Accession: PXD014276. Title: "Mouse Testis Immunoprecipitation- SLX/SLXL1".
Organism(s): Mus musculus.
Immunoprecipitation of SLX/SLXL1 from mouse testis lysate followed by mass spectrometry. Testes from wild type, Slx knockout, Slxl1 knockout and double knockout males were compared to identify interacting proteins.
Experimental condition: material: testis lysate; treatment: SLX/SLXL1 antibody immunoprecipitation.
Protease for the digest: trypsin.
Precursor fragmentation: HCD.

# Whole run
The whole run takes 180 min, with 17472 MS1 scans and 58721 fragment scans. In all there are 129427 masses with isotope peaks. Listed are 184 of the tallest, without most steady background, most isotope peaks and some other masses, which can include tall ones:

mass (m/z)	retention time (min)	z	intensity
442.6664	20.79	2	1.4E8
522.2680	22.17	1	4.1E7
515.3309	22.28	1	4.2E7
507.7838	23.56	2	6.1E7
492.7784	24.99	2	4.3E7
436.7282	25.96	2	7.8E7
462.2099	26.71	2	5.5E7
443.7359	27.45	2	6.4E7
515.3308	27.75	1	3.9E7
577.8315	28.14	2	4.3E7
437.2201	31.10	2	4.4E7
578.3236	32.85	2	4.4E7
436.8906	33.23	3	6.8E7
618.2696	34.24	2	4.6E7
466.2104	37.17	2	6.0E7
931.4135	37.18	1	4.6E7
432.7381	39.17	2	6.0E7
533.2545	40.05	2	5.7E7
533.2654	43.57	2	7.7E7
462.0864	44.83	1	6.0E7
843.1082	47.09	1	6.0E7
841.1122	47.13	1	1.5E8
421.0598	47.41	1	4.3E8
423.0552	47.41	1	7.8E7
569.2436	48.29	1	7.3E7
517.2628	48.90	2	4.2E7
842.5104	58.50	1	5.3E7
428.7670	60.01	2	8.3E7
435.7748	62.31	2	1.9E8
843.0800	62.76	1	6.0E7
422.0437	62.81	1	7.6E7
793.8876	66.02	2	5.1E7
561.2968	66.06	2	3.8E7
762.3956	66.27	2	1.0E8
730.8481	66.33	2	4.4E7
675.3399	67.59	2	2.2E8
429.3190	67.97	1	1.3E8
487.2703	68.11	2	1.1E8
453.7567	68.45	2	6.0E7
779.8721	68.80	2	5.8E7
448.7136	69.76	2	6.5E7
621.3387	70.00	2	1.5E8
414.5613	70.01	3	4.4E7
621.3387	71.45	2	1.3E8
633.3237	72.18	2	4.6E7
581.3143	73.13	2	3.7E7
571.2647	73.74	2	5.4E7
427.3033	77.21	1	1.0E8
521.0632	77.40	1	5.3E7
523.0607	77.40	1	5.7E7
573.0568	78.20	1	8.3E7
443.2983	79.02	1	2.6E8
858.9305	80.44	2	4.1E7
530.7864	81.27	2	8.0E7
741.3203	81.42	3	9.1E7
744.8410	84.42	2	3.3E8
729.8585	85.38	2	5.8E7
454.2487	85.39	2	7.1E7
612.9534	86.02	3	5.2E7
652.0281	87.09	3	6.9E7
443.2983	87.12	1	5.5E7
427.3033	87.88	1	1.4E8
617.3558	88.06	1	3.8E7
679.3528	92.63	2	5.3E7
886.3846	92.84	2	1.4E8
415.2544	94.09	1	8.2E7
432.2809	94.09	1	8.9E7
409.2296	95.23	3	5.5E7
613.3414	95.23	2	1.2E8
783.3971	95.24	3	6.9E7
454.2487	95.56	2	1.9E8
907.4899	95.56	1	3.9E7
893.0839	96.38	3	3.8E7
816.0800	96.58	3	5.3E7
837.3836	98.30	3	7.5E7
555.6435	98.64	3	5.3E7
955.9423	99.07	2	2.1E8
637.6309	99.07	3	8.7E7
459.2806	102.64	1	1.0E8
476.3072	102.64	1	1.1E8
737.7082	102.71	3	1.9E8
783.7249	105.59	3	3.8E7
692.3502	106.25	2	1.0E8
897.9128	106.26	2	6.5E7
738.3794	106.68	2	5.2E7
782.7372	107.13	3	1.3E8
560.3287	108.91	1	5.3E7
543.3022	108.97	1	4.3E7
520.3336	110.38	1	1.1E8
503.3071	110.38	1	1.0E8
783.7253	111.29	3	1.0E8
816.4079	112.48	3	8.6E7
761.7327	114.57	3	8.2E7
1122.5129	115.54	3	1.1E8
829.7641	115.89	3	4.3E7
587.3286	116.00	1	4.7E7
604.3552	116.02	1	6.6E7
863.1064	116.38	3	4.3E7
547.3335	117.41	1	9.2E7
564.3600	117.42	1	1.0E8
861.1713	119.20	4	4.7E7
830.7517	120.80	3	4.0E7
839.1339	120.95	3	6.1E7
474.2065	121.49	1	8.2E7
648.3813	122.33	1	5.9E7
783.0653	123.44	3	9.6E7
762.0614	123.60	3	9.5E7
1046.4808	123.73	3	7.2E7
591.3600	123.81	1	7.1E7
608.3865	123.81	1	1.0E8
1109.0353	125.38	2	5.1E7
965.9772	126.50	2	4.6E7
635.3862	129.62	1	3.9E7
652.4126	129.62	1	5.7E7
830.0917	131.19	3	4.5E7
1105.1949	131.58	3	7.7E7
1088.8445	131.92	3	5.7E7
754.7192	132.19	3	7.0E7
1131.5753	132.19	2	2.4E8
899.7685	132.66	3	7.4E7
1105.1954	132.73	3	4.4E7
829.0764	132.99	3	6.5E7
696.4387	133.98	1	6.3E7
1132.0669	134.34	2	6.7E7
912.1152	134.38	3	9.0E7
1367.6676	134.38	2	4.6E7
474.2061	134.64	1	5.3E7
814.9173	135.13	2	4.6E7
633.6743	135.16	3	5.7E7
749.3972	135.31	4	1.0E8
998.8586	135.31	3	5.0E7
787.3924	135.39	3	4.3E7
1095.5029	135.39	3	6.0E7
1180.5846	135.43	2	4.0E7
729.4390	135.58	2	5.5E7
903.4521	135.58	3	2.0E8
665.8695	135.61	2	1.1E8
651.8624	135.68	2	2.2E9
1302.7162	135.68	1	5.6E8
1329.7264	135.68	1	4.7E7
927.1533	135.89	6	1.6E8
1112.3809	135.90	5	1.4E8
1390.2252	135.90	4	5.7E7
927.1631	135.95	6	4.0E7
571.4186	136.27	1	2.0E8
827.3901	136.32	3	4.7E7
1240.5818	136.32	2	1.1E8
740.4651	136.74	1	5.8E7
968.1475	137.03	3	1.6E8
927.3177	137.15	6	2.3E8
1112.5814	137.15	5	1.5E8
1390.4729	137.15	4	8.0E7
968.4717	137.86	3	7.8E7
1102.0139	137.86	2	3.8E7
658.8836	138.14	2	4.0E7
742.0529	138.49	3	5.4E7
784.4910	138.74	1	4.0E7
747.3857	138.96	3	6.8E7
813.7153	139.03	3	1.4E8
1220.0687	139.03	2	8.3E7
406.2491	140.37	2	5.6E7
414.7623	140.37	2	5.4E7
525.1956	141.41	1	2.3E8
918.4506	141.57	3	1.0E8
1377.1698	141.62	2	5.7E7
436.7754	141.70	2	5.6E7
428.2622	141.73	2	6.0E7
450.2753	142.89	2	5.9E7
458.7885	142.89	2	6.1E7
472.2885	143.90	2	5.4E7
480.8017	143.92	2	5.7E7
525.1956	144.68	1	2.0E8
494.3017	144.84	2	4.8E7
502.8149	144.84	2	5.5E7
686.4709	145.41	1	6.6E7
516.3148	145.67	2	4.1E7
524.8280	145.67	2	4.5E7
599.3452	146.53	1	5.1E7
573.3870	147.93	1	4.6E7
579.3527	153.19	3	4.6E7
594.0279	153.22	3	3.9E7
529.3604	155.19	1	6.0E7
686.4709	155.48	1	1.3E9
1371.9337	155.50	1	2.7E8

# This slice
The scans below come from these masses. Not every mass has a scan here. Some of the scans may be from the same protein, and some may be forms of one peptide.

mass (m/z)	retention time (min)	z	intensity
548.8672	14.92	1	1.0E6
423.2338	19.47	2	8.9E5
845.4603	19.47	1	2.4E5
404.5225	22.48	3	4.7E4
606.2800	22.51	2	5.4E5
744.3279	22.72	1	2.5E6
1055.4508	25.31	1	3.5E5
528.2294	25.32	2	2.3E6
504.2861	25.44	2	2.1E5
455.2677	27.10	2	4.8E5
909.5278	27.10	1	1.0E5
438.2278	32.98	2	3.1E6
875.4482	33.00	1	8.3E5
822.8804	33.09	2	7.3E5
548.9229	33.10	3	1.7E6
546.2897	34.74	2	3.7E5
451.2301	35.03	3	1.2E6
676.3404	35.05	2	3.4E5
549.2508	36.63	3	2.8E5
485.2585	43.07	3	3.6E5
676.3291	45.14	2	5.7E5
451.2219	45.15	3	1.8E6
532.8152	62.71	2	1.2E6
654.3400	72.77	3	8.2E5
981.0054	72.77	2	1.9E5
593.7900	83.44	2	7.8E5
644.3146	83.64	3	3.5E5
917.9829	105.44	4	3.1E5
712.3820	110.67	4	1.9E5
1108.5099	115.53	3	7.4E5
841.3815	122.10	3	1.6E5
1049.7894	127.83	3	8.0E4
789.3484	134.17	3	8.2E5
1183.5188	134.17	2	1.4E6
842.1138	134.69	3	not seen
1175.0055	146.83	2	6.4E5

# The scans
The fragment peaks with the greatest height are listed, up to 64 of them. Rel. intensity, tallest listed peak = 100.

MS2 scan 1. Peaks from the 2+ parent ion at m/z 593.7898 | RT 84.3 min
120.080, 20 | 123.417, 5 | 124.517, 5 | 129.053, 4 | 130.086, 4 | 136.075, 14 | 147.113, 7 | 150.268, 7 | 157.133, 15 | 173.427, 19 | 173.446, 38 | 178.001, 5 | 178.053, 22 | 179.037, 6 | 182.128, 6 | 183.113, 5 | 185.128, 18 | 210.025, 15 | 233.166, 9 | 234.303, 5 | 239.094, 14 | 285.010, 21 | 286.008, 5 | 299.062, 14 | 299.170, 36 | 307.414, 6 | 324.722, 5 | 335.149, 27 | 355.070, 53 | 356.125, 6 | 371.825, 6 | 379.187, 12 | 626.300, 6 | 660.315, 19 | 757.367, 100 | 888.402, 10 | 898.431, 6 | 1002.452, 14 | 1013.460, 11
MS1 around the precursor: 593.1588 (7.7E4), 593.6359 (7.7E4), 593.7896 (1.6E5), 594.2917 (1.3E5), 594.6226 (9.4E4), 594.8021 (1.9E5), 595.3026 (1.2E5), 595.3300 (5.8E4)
Matched peaks: y2 +C[Carbamidomethyl]R at 335.15, y5 +PLD at 660.32, y6 +P at 757.37, y6++ at 379.19, y7 +M at 888.40, y8 +N at 1002.45, b2 +AL at 185.13, b3 +N at 299.17, a2 at 157.13
Rank 1: ALNMPPLDC[Carbamidomethyl]R, near certain, 99%
From: Pericentriolar material 1 protein (Pcm1, Q9R0L6)

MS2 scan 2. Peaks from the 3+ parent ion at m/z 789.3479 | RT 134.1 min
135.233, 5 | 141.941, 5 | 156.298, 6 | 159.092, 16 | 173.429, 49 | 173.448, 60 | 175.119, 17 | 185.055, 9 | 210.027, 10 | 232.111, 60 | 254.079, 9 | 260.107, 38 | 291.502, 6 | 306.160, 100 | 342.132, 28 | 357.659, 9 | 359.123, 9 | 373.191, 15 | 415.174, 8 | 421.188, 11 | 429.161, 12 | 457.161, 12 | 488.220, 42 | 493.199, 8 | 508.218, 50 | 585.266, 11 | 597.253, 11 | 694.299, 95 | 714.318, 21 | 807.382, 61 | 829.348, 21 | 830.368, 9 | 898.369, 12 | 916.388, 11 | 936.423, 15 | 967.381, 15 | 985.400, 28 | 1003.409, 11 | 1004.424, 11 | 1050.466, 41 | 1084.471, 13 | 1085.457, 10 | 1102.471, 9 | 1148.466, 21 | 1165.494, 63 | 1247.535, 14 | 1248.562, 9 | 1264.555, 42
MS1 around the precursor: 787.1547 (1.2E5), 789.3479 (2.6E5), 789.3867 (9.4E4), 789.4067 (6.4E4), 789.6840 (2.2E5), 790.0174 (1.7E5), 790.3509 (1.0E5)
Matched peaks: y1 +R at 175.12, y2 +M at 306.16, y3 +D at 421.19, y4 +S at 508.22, y5 +W at 694.30, y6 +L at 807.38, y7 +E at 936.42, y8 +N at 1050.47, y9 +D at 1165.49, y10 +V at 1264.56, b2 +C[Carbamidomethyl]V at 260.11, b3 +I at 373.19, b4 +D at 488.22, b5 +P at 585.27, b6 +E at 714.32, b7 +D at 829.35, b9 +SS at 1003.41, b10 +V at 1102.47, y9-NH3 at 1148.47, y10-NH3 at 1247.54, b8-H2O at 898.37, b9-H2O at 985.40, b10-H2O at 1084.47, a2 at 232.11, internal DPE at 342.13, internal DNE at 359.12, internal PEDS at 429.16, imm W at 159.09
Rank 1: C[Carbamidomethyl]VIDPEDSSVVDNELWSDMR, near certain, 99%
From: Pericentriolar material 1 protein (Pcm1, Q9R0L6)

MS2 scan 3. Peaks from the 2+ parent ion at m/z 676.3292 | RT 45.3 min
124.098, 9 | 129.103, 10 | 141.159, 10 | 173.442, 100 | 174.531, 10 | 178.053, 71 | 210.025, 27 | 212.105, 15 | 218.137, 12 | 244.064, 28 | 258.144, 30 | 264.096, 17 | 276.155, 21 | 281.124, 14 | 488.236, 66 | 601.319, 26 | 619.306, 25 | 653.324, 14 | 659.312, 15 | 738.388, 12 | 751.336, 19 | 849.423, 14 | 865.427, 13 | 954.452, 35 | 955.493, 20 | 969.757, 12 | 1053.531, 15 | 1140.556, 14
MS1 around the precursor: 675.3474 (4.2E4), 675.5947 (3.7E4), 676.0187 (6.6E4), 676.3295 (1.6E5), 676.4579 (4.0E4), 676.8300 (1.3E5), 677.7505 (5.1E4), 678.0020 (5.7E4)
Matched peaks: y2 +EK at 276.16, y4 +PD at 488.24, y5 +L at 601.32, y6 +H at 738.39, y8 +SE at 954.45, y9 +V at 1053.53, y10 +S at 1140.56, y11++ +P at 619.31, b2 +NP at 212.11, b7 at 751.34, y1-H2O at 129.10, y2-H2O at 258.14, y7-H2O at 849.42, b3-H2O at 281.12
Rank 1: NPSVSEHLPDEK, near certain, 99%
From: Pericentriolar material 1 protein (Pcm1, Q9R0L6)

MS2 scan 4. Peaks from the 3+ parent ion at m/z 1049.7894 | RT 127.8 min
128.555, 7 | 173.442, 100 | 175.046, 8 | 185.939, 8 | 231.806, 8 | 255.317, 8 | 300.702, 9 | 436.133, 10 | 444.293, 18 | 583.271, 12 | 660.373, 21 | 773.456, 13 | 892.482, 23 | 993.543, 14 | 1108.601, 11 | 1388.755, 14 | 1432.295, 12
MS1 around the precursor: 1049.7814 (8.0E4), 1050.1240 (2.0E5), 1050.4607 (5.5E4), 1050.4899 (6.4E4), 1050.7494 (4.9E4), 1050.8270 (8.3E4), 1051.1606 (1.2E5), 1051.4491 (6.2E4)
Matched peaks: y4 at 444.29, y6 +SE at 660.37, y7 +L at 773.46, y9 +GY at 993.54
Rank 1: TMATWGGSTQC[Carbamidomethyl]ALDEEGDEDGYLSEGIVR, toss-up, 60%; alternatively anything else, toss-up, 40%
From: Pericentriolar material 1 protein (Pcm1, Q9R0L6), if the peptide is right

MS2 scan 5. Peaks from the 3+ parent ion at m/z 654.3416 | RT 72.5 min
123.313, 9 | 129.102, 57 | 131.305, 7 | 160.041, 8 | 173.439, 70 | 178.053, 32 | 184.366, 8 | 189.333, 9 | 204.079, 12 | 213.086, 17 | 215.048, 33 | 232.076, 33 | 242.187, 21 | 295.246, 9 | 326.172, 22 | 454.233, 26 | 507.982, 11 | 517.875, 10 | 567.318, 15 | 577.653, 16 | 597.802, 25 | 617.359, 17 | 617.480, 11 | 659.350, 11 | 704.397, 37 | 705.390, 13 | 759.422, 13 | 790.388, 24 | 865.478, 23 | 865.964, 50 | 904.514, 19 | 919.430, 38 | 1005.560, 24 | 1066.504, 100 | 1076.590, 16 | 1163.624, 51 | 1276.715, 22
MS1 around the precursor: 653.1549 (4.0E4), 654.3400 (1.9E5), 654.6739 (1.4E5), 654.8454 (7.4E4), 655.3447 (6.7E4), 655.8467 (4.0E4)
Matched peaks: y6 at 617.36, y7 +S at 704.40, y9 +SI at 904.51, y10 +T at 1005.56, y11 +A at 1076.59, y12 +S at 1163.62, y13 +L at 1276.72, y15++ +LQ at 759.42, y17++ +PD at 865.48, b2 +AC[Carbamidomethyl] at 232.08, y1-H2O at 129.10, a2 at 204.08, internal PDL at 326.17, internal PDLQ at 454.23, internal PDLQL at 567.32
Rank 1: AC[Carbamidomethyl]PDLQLSATSISSGPTKK, near certain, 99%
From: Pericentriolar material 1 protein (Pcm1, Q9R0L6)

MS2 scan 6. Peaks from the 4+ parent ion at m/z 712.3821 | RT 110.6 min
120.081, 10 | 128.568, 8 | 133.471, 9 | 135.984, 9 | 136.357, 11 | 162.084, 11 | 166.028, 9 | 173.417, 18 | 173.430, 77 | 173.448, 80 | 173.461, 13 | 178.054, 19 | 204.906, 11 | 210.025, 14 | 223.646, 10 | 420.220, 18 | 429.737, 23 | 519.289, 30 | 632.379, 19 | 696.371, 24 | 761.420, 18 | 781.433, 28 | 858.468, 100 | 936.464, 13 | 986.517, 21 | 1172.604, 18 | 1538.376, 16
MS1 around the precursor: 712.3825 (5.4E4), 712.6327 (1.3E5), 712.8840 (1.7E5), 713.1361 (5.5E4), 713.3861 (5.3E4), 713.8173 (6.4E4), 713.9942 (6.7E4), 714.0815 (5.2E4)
Matched peaks: y4 at 420.22, y5 +V at 519.29, y6 +I at 632.38, y7 +E at 761.42, y8 +P at 858.47, y8++ at 429.74, y10 +GA at 986.52, y12 +GE at 1172.60, b14++ at 696.37, b16++ +LG at 781.43
Rank 1: GHKEIINTIDGVGGLGIGEGAPEIVTGSR, very likely, 90%
From: Dynein axonemal assembly factor 10 (Dnaaf10, Q8BGF3)

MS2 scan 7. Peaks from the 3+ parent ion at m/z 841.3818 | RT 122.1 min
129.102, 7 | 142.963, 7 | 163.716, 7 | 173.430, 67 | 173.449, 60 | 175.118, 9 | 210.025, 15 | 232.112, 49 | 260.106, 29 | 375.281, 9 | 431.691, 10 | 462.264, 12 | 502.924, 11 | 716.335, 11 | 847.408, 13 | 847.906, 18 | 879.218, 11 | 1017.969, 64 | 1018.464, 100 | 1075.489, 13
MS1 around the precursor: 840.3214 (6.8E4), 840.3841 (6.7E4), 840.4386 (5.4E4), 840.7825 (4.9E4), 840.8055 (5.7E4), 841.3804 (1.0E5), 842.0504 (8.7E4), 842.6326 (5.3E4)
Against scan 2, this peptide measures about 156.10 Da heavier. Shared peaks include scan 2's b2 and y1. Moved by the same mass: that scan's y2 to 462.26 (y3 here).
Matched peaks: y1 +R at 175.12, y3 +MR at 462.26, y14++ at 847.41, y17++ +PED at 1017.97, y18++ +D at 1075.49, b2 +C[Carbamidomethyl]V at 260.11, a2 at 232.11, y14++ isotope at 847.91, y17++ isotope at 1018.46
Rank 1: C[Carbamidomethyl]VIDPEDSSVVDNELWSDMRR, very likely, 90%
From: Pericentriolar material 1 protein (Pcm1, Q9R0L6)

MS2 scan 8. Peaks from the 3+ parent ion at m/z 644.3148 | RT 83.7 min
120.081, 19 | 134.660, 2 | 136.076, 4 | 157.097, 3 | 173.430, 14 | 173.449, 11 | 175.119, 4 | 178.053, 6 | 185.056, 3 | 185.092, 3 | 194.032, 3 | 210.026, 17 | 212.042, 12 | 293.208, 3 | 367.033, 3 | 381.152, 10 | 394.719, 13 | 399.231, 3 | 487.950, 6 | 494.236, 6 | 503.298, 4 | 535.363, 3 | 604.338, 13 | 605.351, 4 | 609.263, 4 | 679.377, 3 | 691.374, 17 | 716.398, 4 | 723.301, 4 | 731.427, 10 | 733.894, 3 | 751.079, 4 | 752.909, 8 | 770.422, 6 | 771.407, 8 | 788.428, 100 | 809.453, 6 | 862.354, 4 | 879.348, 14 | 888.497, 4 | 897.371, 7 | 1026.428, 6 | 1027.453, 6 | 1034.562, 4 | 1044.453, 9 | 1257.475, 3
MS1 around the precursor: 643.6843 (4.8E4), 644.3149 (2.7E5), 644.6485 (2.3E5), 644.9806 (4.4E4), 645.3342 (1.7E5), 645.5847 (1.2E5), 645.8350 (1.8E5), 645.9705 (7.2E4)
Matched peaks: y1 +R at 175.12, y4 +SLQ at 503.30, y5 +T at 604.34, y6 +S at 691.37, y7 +P at 788.43, y7++ at 394.72, y9 +FV at 1034.56, b3 +DQH at 381.15, b4 +L at 494.24, b5 +N[Deamidated] at 609.26, b6 +N at 723.30, b8 +SS at 897.37, y3-NH3 at 399.23, y7-H2O at 770.42, y7-NH3 at 771.41, b9-H2O at 1026.43, internal PS-CO at 157.10, internal PS at 185.09, imm F at 120.08
Rank 1: DQHLN[Deamidated]NSSFVPSTSLQR, very likely, 90%; alternatively DQHLNN[Deamidated]SSFVPSTSLQR, long shot, 10%
From: Pericentriolar material 1 protein (Pcm1, Q9R0L6)

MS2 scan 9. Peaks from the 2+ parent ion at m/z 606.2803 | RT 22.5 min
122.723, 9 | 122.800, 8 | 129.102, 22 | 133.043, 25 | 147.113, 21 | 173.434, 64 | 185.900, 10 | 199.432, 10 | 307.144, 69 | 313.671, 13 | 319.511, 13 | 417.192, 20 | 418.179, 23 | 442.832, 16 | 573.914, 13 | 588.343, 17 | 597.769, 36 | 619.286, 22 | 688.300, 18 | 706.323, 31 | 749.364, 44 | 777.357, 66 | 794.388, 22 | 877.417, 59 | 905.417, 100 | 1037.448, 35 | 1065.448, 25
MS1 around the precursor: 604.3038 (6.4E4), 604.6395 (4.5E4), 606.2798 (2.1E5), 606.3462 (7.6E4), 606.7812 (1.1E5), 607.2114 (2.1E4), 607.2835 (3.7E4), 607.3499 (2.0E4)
Matched peaks: y1 +K at 147.11, y2 +C[Carbamidomethyl] at 307.14, b3 +REM at 417.19, b5 +TT at 619.29, b6 +S at 706.32, b7 +A at 777.36, b8 +Q at 905.42, b9 +C[Carbamidomethyl] at 1065.45, y1-H2O at 129.10, y3-NH3 at 418.18, y9-H2O at 1037.45, a7 at 749.36, a8 at 877.42, precursor-NH3++ at 597.77, imm C(cam) at 133.04
Rank 1: REMTTSAQC[Carbamidomethyl]K, near certain, 99%
From: Pericentriolar material 1 protein (Pcm1, Q9R0L6)

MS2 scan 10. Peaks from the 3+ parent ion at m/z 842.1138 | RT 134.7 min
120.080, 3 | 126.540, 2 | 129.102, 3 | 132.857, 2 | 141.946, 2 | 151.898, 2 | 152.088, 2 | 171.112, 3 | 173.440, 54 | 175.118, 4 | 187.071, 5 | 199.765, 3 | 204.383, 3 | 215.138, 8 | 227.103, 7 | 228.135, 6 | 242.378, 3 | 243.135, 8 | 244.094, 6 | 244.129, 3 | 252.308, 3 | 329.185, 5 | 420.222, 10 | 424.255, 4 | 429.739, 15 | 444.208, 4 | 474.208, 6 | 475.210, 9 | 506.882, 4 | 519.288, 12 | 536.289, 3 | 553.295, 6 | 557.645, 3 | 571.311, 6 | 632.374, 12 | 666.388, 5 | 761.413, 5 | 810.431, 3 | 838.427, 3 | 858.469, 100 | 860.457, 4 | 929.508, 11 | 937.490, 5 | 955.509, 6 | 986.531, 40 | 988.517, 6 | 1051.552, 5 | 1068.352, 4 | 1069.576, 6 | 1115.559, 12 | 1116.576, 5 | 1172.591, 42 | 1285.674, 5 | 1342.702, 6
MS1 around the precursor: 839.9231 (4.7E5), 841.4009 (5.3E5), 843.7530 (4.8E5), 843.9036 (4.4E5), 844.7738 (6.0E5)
Relative to scan 6, the neutral mass is about 322.18 Da lighter. Shared peaks include that scan's y4, y5, y6, y7, y8, y8++, y10 and y12.
Matched peaks: y1 +R at 175.12, y4 +TGS at 420.22, y5 +V at 519.29, y6 +I at 632.37, y7 +E at 761.41, y8 +P at 858.47, y8++ at 429.74, y9 +A at 929.51, y10 +G at 986.53, y11 +E at 1115.56, y12 +G at 1172.59, y13 +I at 1285.67, y14 +G at 1342.70, b2 +EI at 243.14, b5 +INT at 571.31, b9 at 955.51, b5-H2O at 553.30, b6-H2O at 666.39, b8-H2O at 838.43, b9-H2O at 937.49, b11-H2O at 1051.55, a2 at 215.14, internal GL at 171.11, internal GE at 187.07, internal PE at 227.10, internal IN at 228.14, internal GEG at 244.09, internal INT at 329.19, internal NTID at 444.21
Rank 1: EIINTIDGVGGLGIGEGAPEIVTGSR, near certain, 99%
From: Dynein axonemal assembly factor 10 (Dnaaf10, Q8BGF3)

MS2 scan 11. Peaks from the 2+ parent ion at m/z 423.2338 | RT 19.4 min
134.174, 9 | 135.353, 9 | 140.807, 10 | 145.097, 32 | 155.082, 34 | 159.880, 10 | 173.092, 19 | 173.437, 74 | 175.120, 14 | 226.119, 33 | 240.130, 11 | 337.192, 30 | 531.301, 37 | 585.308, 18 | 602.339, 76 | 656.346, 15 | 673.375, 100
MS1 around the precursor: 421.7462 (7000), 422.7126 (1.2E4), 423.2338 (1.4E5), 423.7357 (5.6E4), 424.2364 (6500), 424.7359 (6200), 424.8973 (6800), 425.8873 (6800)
Matched peaks: y1 +R at 175.12, y4 +NNK at 531.30, y5 +A at 602.34, y6 +A at 673.38, y6++ at 337.19, b2 +AT at 173.09, y5-NH3 at 585.31, y6-NH3 at 656.35, b2-H2O at 155.08, b3-H2O at 226.12, a2 at 145.10
Rank 1: ATAANNKR, near certain, 99%
From: Pericentriolar material 1 protein (Pcm1, Q9R0L6)

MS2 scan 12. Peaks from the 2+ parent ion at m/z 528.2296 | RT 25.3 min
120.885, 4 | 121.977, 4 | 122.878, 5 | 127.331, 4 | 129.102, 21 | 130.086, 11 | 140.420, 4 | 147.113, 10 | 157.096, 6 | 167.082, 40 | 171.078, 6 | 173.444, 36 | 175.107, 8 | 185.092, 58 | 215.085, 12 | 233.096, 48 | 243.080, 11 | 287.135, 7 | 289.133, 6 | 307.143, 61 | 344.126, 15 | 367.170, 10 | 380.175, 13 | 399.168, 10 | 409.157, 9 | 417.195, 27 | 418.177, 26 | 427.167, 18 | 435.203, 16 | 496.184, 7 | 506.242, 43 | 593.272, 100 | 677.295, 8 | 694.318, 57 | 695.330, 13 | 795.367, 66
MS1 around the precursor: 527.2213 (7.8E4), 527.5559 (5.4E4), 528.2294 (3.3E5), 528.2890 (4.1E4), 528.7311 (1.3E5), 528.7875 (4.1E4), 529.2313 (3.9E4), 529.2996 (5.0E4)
Matched peaks: y1 +K at 147.11, y2 +C[Carbamidomethyl] at 307.14, y3 +Q at 435.20, y4 +A at 506.24, y5 +S at 593.27, y6 +T at 694.32, y7 +T at 795.37, y1-H2O at 129.10, y1-NH3 at 130.09, y2-H2O at 289.13, y3-NH3 at 418.18, y6-NH3 at 677.30, b2-H2O at 243.08, b3-H2O at 344.13, a2 at 233.10, internal SAQ at 287.14
Rank 1: EMTTSAQC[Carbamidomethyl]K, near certain, 99%
From: Pericentriolar material 1 protein (Pcm1, Q9R0L6)

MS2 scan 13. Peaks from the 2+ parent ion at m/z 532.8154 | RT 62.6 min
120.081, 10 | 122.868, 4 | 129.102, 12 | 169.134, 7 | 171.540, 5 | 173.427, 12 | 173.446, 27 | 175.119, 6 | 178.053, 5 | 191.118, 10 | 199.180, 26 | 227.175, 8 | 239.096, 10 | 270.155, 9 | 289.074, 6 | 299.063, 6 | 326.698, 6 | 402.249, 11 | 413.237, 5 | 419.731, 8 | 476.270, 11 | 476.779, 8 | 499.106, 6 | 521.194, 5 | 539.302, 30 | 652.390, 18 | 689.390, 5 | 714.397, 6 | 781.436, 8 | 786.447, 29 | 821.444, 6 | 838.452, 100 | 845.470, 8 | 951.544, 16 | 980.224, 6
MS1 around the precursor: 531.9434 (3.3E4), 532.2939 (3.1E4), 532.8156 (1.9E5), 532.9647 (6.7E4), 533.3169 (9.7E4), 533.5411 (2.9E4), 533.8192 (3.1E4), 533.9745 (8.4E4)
Matched peaks: y1 +R at 175.12, y3 +NL at 402.25, y4 +H at 539.30, y4++ at 270.16, y5 +L at 652.39, y5++ at 326.70, y6 +E at 781.44, y7 +G at 838.45, y7++ at 419.73, y8 +L at 951.54, y8++ at 476.27, b2 +LL at 227.18, b4 +GE at 413.24, a2 at 199.18
Rank 1: LLGELHNLR, near certain, 99%
From: Pericentriolar material 1 protein (Pcm1, Q9R0L6)

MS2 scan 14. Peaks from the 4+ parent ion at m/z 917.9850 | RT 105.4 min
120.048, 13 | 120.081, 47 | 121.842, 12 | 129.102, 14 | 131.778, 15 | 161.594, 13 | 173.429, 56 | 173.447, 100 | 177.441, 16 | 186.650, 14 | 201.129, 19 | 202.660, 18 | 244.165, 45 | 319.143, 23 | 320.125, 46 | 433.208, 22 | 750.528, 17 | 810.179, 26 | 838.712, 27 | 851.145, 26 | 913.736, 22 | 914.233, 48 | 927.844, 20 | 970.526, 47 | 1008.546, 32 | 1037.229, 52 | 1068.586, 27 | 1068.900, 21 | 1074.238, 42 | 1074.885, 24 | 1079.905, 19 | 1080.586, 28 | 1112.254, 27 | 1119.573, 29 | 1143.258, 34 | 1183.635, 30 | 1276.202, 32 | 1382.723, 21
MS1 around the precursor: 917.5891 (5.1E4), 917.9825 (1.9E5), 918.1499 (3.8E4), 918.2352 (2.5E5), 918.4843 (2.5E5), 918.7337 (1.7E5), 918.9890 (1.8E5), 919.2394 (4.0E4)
Matched peaks: none made
Rank 1: not identified

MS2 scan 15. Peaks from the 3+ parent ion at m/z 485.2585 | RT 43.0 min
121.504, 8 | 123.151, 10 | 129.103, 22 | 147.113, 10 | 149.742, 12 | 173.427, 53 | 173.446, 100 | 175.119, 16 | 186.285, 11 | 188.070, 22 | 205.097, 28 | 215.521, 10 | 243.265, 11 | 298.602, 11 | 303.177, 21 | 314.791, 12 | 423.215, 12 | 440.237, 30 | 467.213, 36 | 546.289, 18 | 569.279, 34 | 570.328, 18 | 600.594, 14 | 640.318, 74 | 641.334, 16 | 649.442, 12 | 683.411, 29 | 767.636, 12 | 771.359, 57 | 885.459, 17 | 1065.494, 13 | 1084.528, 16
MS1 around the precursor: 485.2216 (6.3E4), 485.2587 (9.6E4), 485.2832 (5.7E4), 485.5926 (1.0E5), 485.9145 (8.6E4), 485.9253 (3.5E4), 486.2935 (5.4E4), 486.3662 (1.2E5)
Matched peaks: y1 +R at 175.12, y2 +Q at 303.18, y3 +H at 440.24, y4 +E at 569.28, y5 +A at 640.32, y6 +M at 771.36, y9 +EAL at 1084.53, b5 at 570.33, b6 +L at 683.41, y3-NH3 at 423.22
Rank 1: KQLEALMAEHQR, near certain, 99%
From: Pericentriolar material 1 protein (Pcm1, Q9R0L6)

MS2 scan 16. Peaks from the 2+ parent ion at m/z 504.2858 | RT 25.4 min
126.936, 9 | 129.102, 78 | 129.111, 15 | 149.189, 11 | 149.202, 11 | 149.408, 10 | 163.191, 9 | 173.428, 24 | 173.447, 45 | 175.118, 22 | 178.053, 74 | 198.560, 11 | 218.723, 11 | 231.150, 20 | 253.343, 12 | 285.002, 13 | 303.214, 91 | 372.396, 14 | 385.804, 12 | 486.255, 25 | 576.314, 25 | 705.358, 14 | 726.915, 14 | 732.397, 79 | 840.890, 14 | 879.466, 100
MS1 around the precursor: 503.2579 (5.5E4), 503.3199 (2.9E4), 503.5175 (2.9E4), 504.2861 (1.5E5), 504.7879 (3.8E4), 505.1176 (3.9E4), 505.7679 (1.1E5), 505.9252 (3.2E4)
Matched peaks: y1 +R at 175.12, y2 +K at 303.21, y5 +ASD at 576.31, y7 +GV at 732.40, y8 +F at 879.47, b7 at 705.36
Rank 1: KFGVASDKR, near certain, 99%
From: Pericentriolar material 1 protein (Pcm1, Q9R0L6)

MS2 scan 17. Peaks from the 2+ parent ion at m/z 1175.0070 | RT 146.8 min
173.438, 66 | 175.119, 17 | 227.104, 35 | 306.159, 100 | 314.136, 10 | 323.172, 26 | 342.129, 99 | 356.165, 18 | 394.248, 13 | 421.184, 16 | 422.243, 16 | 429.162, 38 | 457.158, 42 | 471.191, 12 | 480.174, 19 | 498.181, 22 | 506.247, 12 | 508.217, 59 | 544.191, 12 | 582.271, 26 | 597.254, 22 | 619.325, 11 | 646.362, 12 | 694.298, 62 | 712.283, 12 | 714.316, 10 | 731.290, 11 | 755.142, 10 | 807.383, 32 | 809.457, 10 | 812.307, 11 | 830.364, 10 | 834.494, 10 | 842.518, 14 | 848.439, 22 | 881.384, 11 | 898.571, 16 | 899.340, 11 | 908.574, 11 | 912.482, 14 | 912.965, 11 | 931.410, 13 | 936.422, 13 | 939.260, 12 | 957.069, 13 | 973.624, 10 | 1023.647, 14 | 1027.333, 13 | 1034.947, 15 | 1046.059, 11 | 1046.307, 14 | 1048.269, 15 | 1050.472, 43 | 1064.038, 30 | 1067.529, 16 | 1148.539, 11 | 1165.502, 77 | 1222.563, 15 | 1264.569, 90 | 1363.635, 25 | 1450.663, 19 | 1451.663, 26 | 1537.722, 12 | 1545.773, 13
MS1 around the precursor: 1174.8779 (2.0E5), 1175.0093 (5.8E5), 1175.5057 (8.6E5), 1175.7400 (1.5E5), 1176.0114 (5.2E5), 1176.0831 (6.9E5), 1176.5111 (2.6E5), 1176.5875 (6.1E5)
Against scan 2, the neutral mass is about 17.02 Da lighter. Recurring here: scan 2's y3, y4, y5, y6, y7, y8, y9 and y10. Moved by the same mass: that scan's b3 to 356.17, b4 to 471.19, b7 to 812.31.
Matched peaks: y1 +R at 175.12, y2 +M at 306.16, y3 +D at 421.18, y4 +S at 508.22, y5 +W at 694.30, y6 +L at 807.38, y7 +E at 936.42, y8 +N at 1050.47, y9 +D at 1165.50, y10 +V at 1264.57, y11 +V at 1363.64, y12 +S at 1450.66, b3 +C[Pyro-carbamidomethyl]VI at 356.17, b4 +D at 471.19, b7 +PED at 812.31, b8 +S at 899.34, y16-NH3++ at 931.41, internal PE at 227.10, internal DPE at 342.13, internal PEDS at 429.16, internal DPED at 457.16, y12 isotope at 1451.66
Rank 1: C[Pyro-carbamidomethyl]VIDPEDSSVVDNELWSDMR, likely, 70%; alternatively anything else, long shot, 30%
From: Pericentriolar material 1 protein (Pcm1, Q9R0L6), if the peptide is right

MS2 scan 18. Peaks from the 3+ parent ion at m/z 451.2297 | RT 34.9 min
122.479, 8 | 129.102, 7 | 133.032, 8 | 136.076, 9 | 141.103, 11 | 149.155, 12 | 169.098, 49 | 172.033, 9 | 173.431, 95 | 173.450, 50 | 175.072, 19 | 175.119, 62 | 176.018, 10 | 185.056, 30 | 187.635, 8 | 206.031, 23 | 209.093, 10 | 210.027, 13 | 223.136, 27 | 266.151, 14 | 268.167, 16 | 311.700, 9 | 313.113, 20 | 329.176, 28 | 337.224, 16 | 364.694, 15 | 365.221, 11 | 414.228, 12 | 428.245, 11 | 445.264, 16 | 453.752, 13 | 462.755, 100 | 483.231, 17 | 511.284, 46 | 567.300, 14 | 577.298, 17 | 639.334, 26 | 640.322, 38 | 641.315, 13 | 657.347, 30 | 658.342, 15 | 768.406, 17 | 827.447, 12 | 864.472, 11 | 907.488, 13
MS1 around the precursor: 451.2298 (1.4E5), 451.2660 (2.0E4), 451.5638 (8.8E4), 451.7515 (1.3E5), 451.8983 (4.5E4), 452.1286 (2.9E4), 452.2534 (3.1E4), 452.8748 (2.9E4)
Matched peaks: y1 +R at 175.12, y3 +NR at 445.26, y3++ at 223.14, y5 +PD at 657.35, y5++ at 329.18, y7 +AV at 827.45, y7++ at 414.23, y8++ +P at 462.76, y9++ +P at 511.28, y5-H2O at 639.33, y5-NH3 at 640.32, y8-H2O++ at 453.75, b2-H2O at 185.06, b3-H2O at 313.11, a2 at 175.07, internal PA-CO at 141.10, internal PA at 169.10, internal PPA at 266.15, internal PAV at 268.17, internal PPAV at 365.22, internal PDNR at 483.23, internal PPAVPD at 577.30
Rank 1: DSQPPAVPDNRR, near certain, 99%
From: Pericentriolar material 1 protein (Pcm1, Q9R0L6)

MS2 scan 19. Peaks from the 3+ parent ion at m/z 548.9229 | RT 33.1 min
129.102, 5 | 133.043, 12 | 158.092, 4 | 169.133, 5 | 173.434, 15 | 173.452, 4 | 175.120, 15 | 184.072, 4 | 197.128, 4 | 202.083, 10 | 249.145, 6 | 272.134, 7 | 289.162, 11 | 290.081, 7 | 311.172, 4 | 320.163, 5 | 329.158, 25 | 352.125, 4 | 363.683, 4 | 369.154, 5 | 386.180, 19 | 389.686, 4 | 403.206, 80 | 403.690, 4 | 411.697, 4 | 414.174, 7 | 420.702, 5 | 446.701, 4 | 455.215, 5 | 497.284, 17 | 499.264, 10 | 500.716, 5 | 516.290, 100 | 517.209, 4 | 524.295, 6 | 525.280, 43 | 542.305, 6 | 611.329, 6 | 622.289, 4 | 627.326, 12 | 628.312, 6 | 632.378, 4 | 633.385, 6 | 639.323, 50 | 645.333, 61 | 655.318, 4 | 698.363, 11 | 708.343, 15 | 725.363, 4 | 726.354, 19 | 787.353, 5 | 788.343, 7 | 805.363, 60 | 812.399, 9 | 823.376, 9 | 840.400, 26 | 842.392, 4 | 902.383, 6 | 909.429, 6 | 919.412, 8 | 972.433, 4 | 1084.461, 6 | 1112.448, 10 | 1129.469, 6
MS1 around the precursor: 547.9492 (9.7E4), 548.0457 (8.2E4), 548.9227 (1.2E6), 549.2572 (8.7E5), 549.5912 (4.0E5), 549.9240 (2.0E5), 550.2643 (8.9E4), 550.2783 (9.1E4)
Matched peaks: y1 +R at 175.12, y2 +N at 289.16, y3 +N at 403.21, y4 +I at 516.29, y5 +E at 645.33, y6 +C[Carbamidomethyl] at 805.36, y7 +N at 919.41, b3 +DGR at 329.16, b5 +PV at 525.28, b6 +N at 639.32, b6++ at 320.16, b7 +S at 726.35, b7++ at 363.68, b8 +N at 840.40, b8++ at 420.70, b9++ +C[Carbamidomethyl] at 500.72, b10 +E at 1129.47, y1-NH3 at 158.09, y2-NH3 at 272.13, y3-NH3 at 386.18, y4-NH3 at 499.26, y5-H2O at 627.33, y5-NH3 at 628.31, y6-H2O at 787.35, y6-NH3 at 788.34, y7-NH3 at 902.38, b7-H2O at 708.34, b8-NH3 at 823.38, b8-H2O++ at 411.70, b10-NH3 at 1112.45, a5 at 497.28, a6 at 611.33, a7 at 698.36, a8 at 812.40, internal PV-CO at 169.13, internal NS-H2O at 184.07, internal PV at 197.13, internal NS at 202.08, internal C[Carbamidomethyl]E at 290.08, internal PVN at 311.17, internal NC[Carbamidomethyl]EI at 517.21, imm C(cam) at 133.04
Rank 1: DGRPVNSNC[Carbamidomethyl]EINNR, near certain, 99%
From: Pericentriolar material 1 protein (Pcm1, Q9R0L6)

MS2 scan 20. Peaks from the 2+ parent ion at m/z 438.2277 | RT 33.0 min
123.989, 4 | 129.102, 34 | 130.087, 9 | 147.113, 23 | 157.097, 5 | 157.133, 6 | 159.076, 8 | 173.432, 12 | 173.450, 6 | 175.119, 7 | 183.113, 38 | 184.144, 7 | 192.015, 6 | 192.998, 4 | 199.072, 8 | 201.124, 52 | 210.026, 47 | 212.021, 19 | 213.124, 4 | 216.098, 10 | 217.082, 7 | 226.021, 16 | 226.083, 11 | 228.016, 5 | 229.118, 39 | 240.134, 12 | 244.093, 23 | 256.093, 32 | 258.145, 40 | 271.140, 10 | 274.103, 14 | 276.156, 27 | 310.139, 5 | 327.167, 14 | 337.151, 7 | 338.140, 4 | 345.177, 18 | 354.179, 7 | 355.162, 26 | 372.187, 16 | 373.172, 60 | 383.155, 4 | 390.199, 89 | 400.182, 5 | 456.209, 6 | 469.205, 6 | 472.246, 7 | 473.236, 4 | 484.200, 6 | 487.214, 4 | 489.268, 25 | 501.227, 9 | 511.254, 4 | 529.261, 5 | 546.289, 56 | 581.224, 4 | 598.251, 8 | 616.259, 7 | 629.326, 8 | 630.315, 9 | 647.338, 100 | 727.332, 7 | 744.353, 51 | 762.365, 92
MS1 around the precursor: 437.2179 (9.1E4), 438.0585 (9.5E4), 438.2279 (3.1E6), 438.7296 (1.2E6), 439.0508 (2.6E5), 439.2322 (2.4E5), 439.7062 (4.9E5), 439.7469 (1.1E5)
Matched peaks: y1 +K at 147.11, y2 +E at 276.16, y3 +N at 390.20, y4 +V at 489.27, y5 +G at 546.29, y6 +T at 647.34, y7 +D at 762.37, b2 +ID at 229.12, y1-H2O at 129.10, y1-NH3 at 130.09, y2-H2O at 258.15, y3-H2O at 372.19, y3-NH3 at 373.17, y4-NH3 at 472.25, y5-NH3 at 529.26, y6-H2O at 629.33, y6-NH3 at 630.32, y7-H2O at 744.35, a2 at 201.12, internal GV at 157.10, internal TG at 159.08, internal DT-H2O at 199.07, internal NE-CO at 216.10, internal DT at 217.08, internal NE-H2O at 226.08, internal NE at 244.09, internal DTG-H2O at 256.09, internal GVN at 271.14, internal DTG at 274.10, internal GVNE at 400.18
Rank 1: IDTGVNEK, near certain, 99%
From: Pericentriolar material 1 protein (Pcm1, Q9R0L6)

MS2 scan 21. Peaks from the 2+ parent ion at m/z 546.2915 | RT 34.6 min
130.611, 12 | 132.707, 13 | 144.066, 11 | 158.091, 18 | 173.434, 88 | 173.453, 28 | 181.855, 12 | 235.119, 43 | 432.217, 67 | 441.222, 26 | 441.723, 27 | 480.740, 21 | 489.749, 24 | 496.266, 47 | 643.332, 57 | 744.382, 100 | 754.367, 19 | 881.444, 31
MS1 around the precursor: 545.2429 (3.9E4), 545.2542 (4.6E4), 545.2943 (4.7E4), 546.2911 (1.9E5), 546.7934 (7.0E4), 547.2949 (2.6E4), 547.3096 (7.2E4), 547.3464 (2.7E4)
Matched peaks: y4 at 496.27, y5 +F at 643.33, y6 +T at 744.38, y7 +H at 881.44, y7++ at 441.22, y8++ +P at 489.75, y1-NH3 at 158.09, y7-H2O++ at 432.22, y8-H2O++ at 480.74, internal PH at 235.12, y7++ isotope at 441.72
Rank 1: IPHTFPHSR, near certain, 99%
From: Pericentriolar material 1 protein (Pcm1, Q9R0L6)

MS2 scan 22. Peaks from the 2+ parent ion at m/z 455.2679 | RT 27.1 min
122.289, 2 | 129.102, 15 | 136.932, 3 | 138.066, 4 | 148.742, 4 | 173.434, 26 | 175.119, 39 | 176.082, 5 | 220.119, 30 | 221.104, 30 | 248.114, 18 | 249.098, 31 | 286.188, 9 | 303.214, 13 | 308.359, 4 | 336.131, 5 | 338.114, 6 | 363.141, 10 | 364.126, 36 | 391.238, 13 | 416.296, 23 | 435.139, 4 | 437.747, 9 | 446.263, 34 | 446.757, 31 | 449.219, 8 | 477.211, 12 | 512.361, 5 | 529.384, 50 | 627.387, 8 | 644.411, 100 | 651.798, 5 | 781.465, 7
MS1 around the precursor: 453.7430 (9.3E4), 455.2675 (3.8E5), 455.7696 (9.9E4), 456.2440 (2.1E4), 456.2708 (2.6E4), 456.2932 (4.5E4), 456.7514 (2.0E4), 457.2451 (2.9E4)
Matched peaks: y1 +R at 175.12, y2 +K at 303.21, y3 +L at 416.30, y4 +L at 529.38, y5 +D at 644.41, y6 +H at 781.47, y6++ at 391.24, y2-NH3 at 286.19, y4-NH3 at 512.36, y5-NH3 at 627.39, b2-H2O at 248.11, b2-NH3 at 249.10, b3-H2O at 363.14, b3-NH3 at 364.13, b4-NH3 at 477.21, precursor-H2O++ at 446.26, precursor-NH3++ at 446.76
Rank 1: QHDLLKR, near certain, 99%
From: Pericentriolar material 1 protein (Pcm1, Q9R0L6)

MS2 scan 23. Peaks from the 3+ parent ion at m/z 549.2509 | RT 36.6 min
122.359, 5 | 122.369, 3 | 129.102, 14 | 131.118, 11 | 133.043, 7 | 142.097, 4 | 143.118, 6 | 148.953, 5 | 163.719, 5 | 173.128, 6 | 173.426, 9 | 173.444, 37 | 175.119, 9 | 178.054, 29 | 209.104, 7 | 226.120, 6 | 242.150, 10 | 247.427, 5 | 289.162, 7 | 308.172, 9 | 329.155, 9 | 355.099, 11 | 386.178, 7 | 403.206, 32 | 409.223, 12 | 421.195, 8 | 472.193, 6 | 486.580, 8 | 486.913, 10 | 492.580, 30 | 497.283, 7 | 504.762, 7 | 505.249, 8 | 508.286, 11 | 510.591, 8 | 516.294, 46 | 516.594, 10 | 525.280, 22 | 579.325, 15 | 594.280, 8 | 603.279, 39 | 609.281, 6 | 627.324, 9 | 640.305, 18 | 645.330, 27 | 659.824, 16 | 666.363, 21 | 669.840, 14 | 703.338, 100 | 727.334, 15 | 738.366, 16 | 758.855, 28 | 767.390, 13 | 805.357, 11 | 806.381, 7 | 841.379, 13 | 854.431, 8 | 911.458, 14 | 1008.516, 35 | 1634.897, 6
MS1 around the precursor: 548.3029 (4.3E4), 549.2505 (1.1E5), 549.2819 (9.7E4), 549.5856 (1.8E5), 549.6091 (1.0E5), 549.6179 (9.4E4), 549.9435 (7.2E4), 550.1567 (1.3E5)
Relative to scan 19, this peptide measures about 0.98 Da heavier. Shared peaks include that scan's b3, b5, y1, y2, y3, y4, y5 and y6. Moved by the same mass, divided by the ion's charge: scan 19's b6 to 640.31, b7 to 727.33, b8 to 841.38, b8++ to 421.20.
Matched peaks: y1 +R at 175.12, y2 +N at 289.16, y3 +N at 403.21, y4 +I at 516.29, y5 +E at 645.33, y6 +C[Carbamidomethyl] at 805.36, b3 +DGR at 329.16, b5 +PV at 525.28, b6 +N[Deamidated] at 640.31, b7 +S at 727.33, b8 +N at 841.38, b8++ at 421.20, y3-NH3 at 386.18, y5-H2O at 627.32, a5 at 497.28, imm C(cam) at 133.04
Rank 1: DGRPVN[Deamidated]SNC[Carbamidomethyl]EINNR, near certain, 99%
From: Pericentriolar material 1 protein (Pcm1, Q9R0L6)

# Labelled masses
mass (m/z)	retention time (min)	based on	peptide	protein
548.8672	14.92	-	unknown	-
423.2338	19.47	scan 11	ATAANNKR	Pcm1
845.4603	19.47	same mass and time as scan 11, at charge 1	ATAANNKR	Pcm1
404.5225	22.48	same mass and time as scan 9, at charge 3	REMTTSAQC[Carbamidomethyl]K	Pcm1
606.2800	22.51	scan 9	REMTTSAQC[Carbamidomethyl]K	Pcm1
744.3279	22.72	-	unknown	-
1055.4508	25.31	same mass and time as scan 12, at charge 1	EMTTSAQC[Carbamidomethyl]K	Pcm1
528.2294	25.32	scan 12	EMTTSAQC[Carbamidomethyl]K	Pcm1
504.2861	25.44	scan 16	KFGVASDKR	Pcm1
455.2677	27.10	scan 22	QHDLLKR	Pcm1
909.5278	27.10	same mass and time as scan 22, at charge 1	QHDLLKR	Pcm1
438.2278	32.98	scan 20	IDTGVNEK	Pcm1
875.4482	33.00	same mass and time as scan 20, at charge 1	IDTGVNEK	Pcm1
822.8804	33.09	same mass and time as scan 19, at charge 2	DGRPVNSNC[Carbamidomethyl]EINNR	Pcm1
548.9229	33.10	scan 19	DGRPVNSNC[Carbamidomethyl]EINNR	Pcm1
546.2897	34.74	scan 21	IPHTFPHSR	Pcm1
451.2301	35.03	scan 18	DSQPPAVPDNRR	Pcm1
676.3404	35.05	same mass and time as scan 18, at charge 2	DSQPPAVPDNRR	Pcm1
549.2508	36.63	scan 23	DGRPVN[Deamidated]SNC[Carbamidomethyl]EINNR	Pcm1
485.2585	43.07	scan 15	KQLEALMAEHQR	Pcm1
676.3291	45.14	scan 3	NPSVSEHLPDEK	Pcm1
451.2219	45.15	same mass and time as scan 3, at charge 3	NPSVSEHLPDEK	Pcm1
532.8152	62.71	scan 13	LLGELHNLR	Pcm1
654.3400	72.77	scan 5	AC[Carbamidomethyl]PDLQLSATSISSGPTKK	Pcm1
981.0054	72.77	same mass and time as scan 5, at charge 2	AC[Carbamidomethyl]PDLQLSATSISSGPTKK	Pcm1
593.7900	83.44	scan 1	ALNMPPLDC[Carbamidomethyl]R	Pcm1
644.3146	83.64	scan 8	DQHLN[Deamidated]NSSFVPSTSLQR (site uncertain)	Pcm1
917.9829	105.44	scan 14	unknown	-
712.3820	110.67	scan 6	GHKEIINTIDGVGGLGIGEGAPEIVTGSR	Dnaaf10
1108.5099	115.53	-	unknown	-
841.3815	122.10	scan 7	C[Carbamidomethyl]VIDPEDSSVVDNELWSDMRR	Pcm1
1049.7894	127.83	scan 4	TMATWGGSTQC[Carbamidomethyl]ALDEEGDEDGYLSEGIVR (uncertain)	Pcm1, if the peptide is right
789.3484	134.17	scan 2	C[Carbamidomethyl]VIDPEDSSVVDNELWSDMR	Pcm1
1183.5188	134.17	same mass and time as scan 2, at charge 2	C[Carbamidomethyl]VIDPEDSSVVDNELWSDMR	Pcm1
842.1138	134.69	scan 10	EIINTIDGVGGLGIGEGAPEIVTGSR	Dnaaf10
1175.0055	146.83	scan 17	C[Pyro-carbamidomethyl]VIDPEDSSVVDNELWSDMR (uncertain)	Pcm1, if the peptide is right

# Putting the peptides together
- Scans 1, 2, 3, 5, 7, 8, 9, 11, 12, 13, 15, 16, 18, 19, 20, 21, 22 and 23: 17 peptides of Pericentriolar material 1 protein (Pcm1, Q9R0L6). These scans cover residues 51-59, 79-87, 125-132, 163-172, 279-285, 355-366, 382-393, 413-438, 579-592, 599-608, 720-727, 767-785, 806-826 and 839-850 of its 2025 residues. Scans 4 and 17 may belong here too.
- Scans 6 and 10: 2 peptides of Dynein axonemal assembly factor 10 (Dnaaf10, Q8BGF3). These scans cover residues 109-137 of its 357 residues.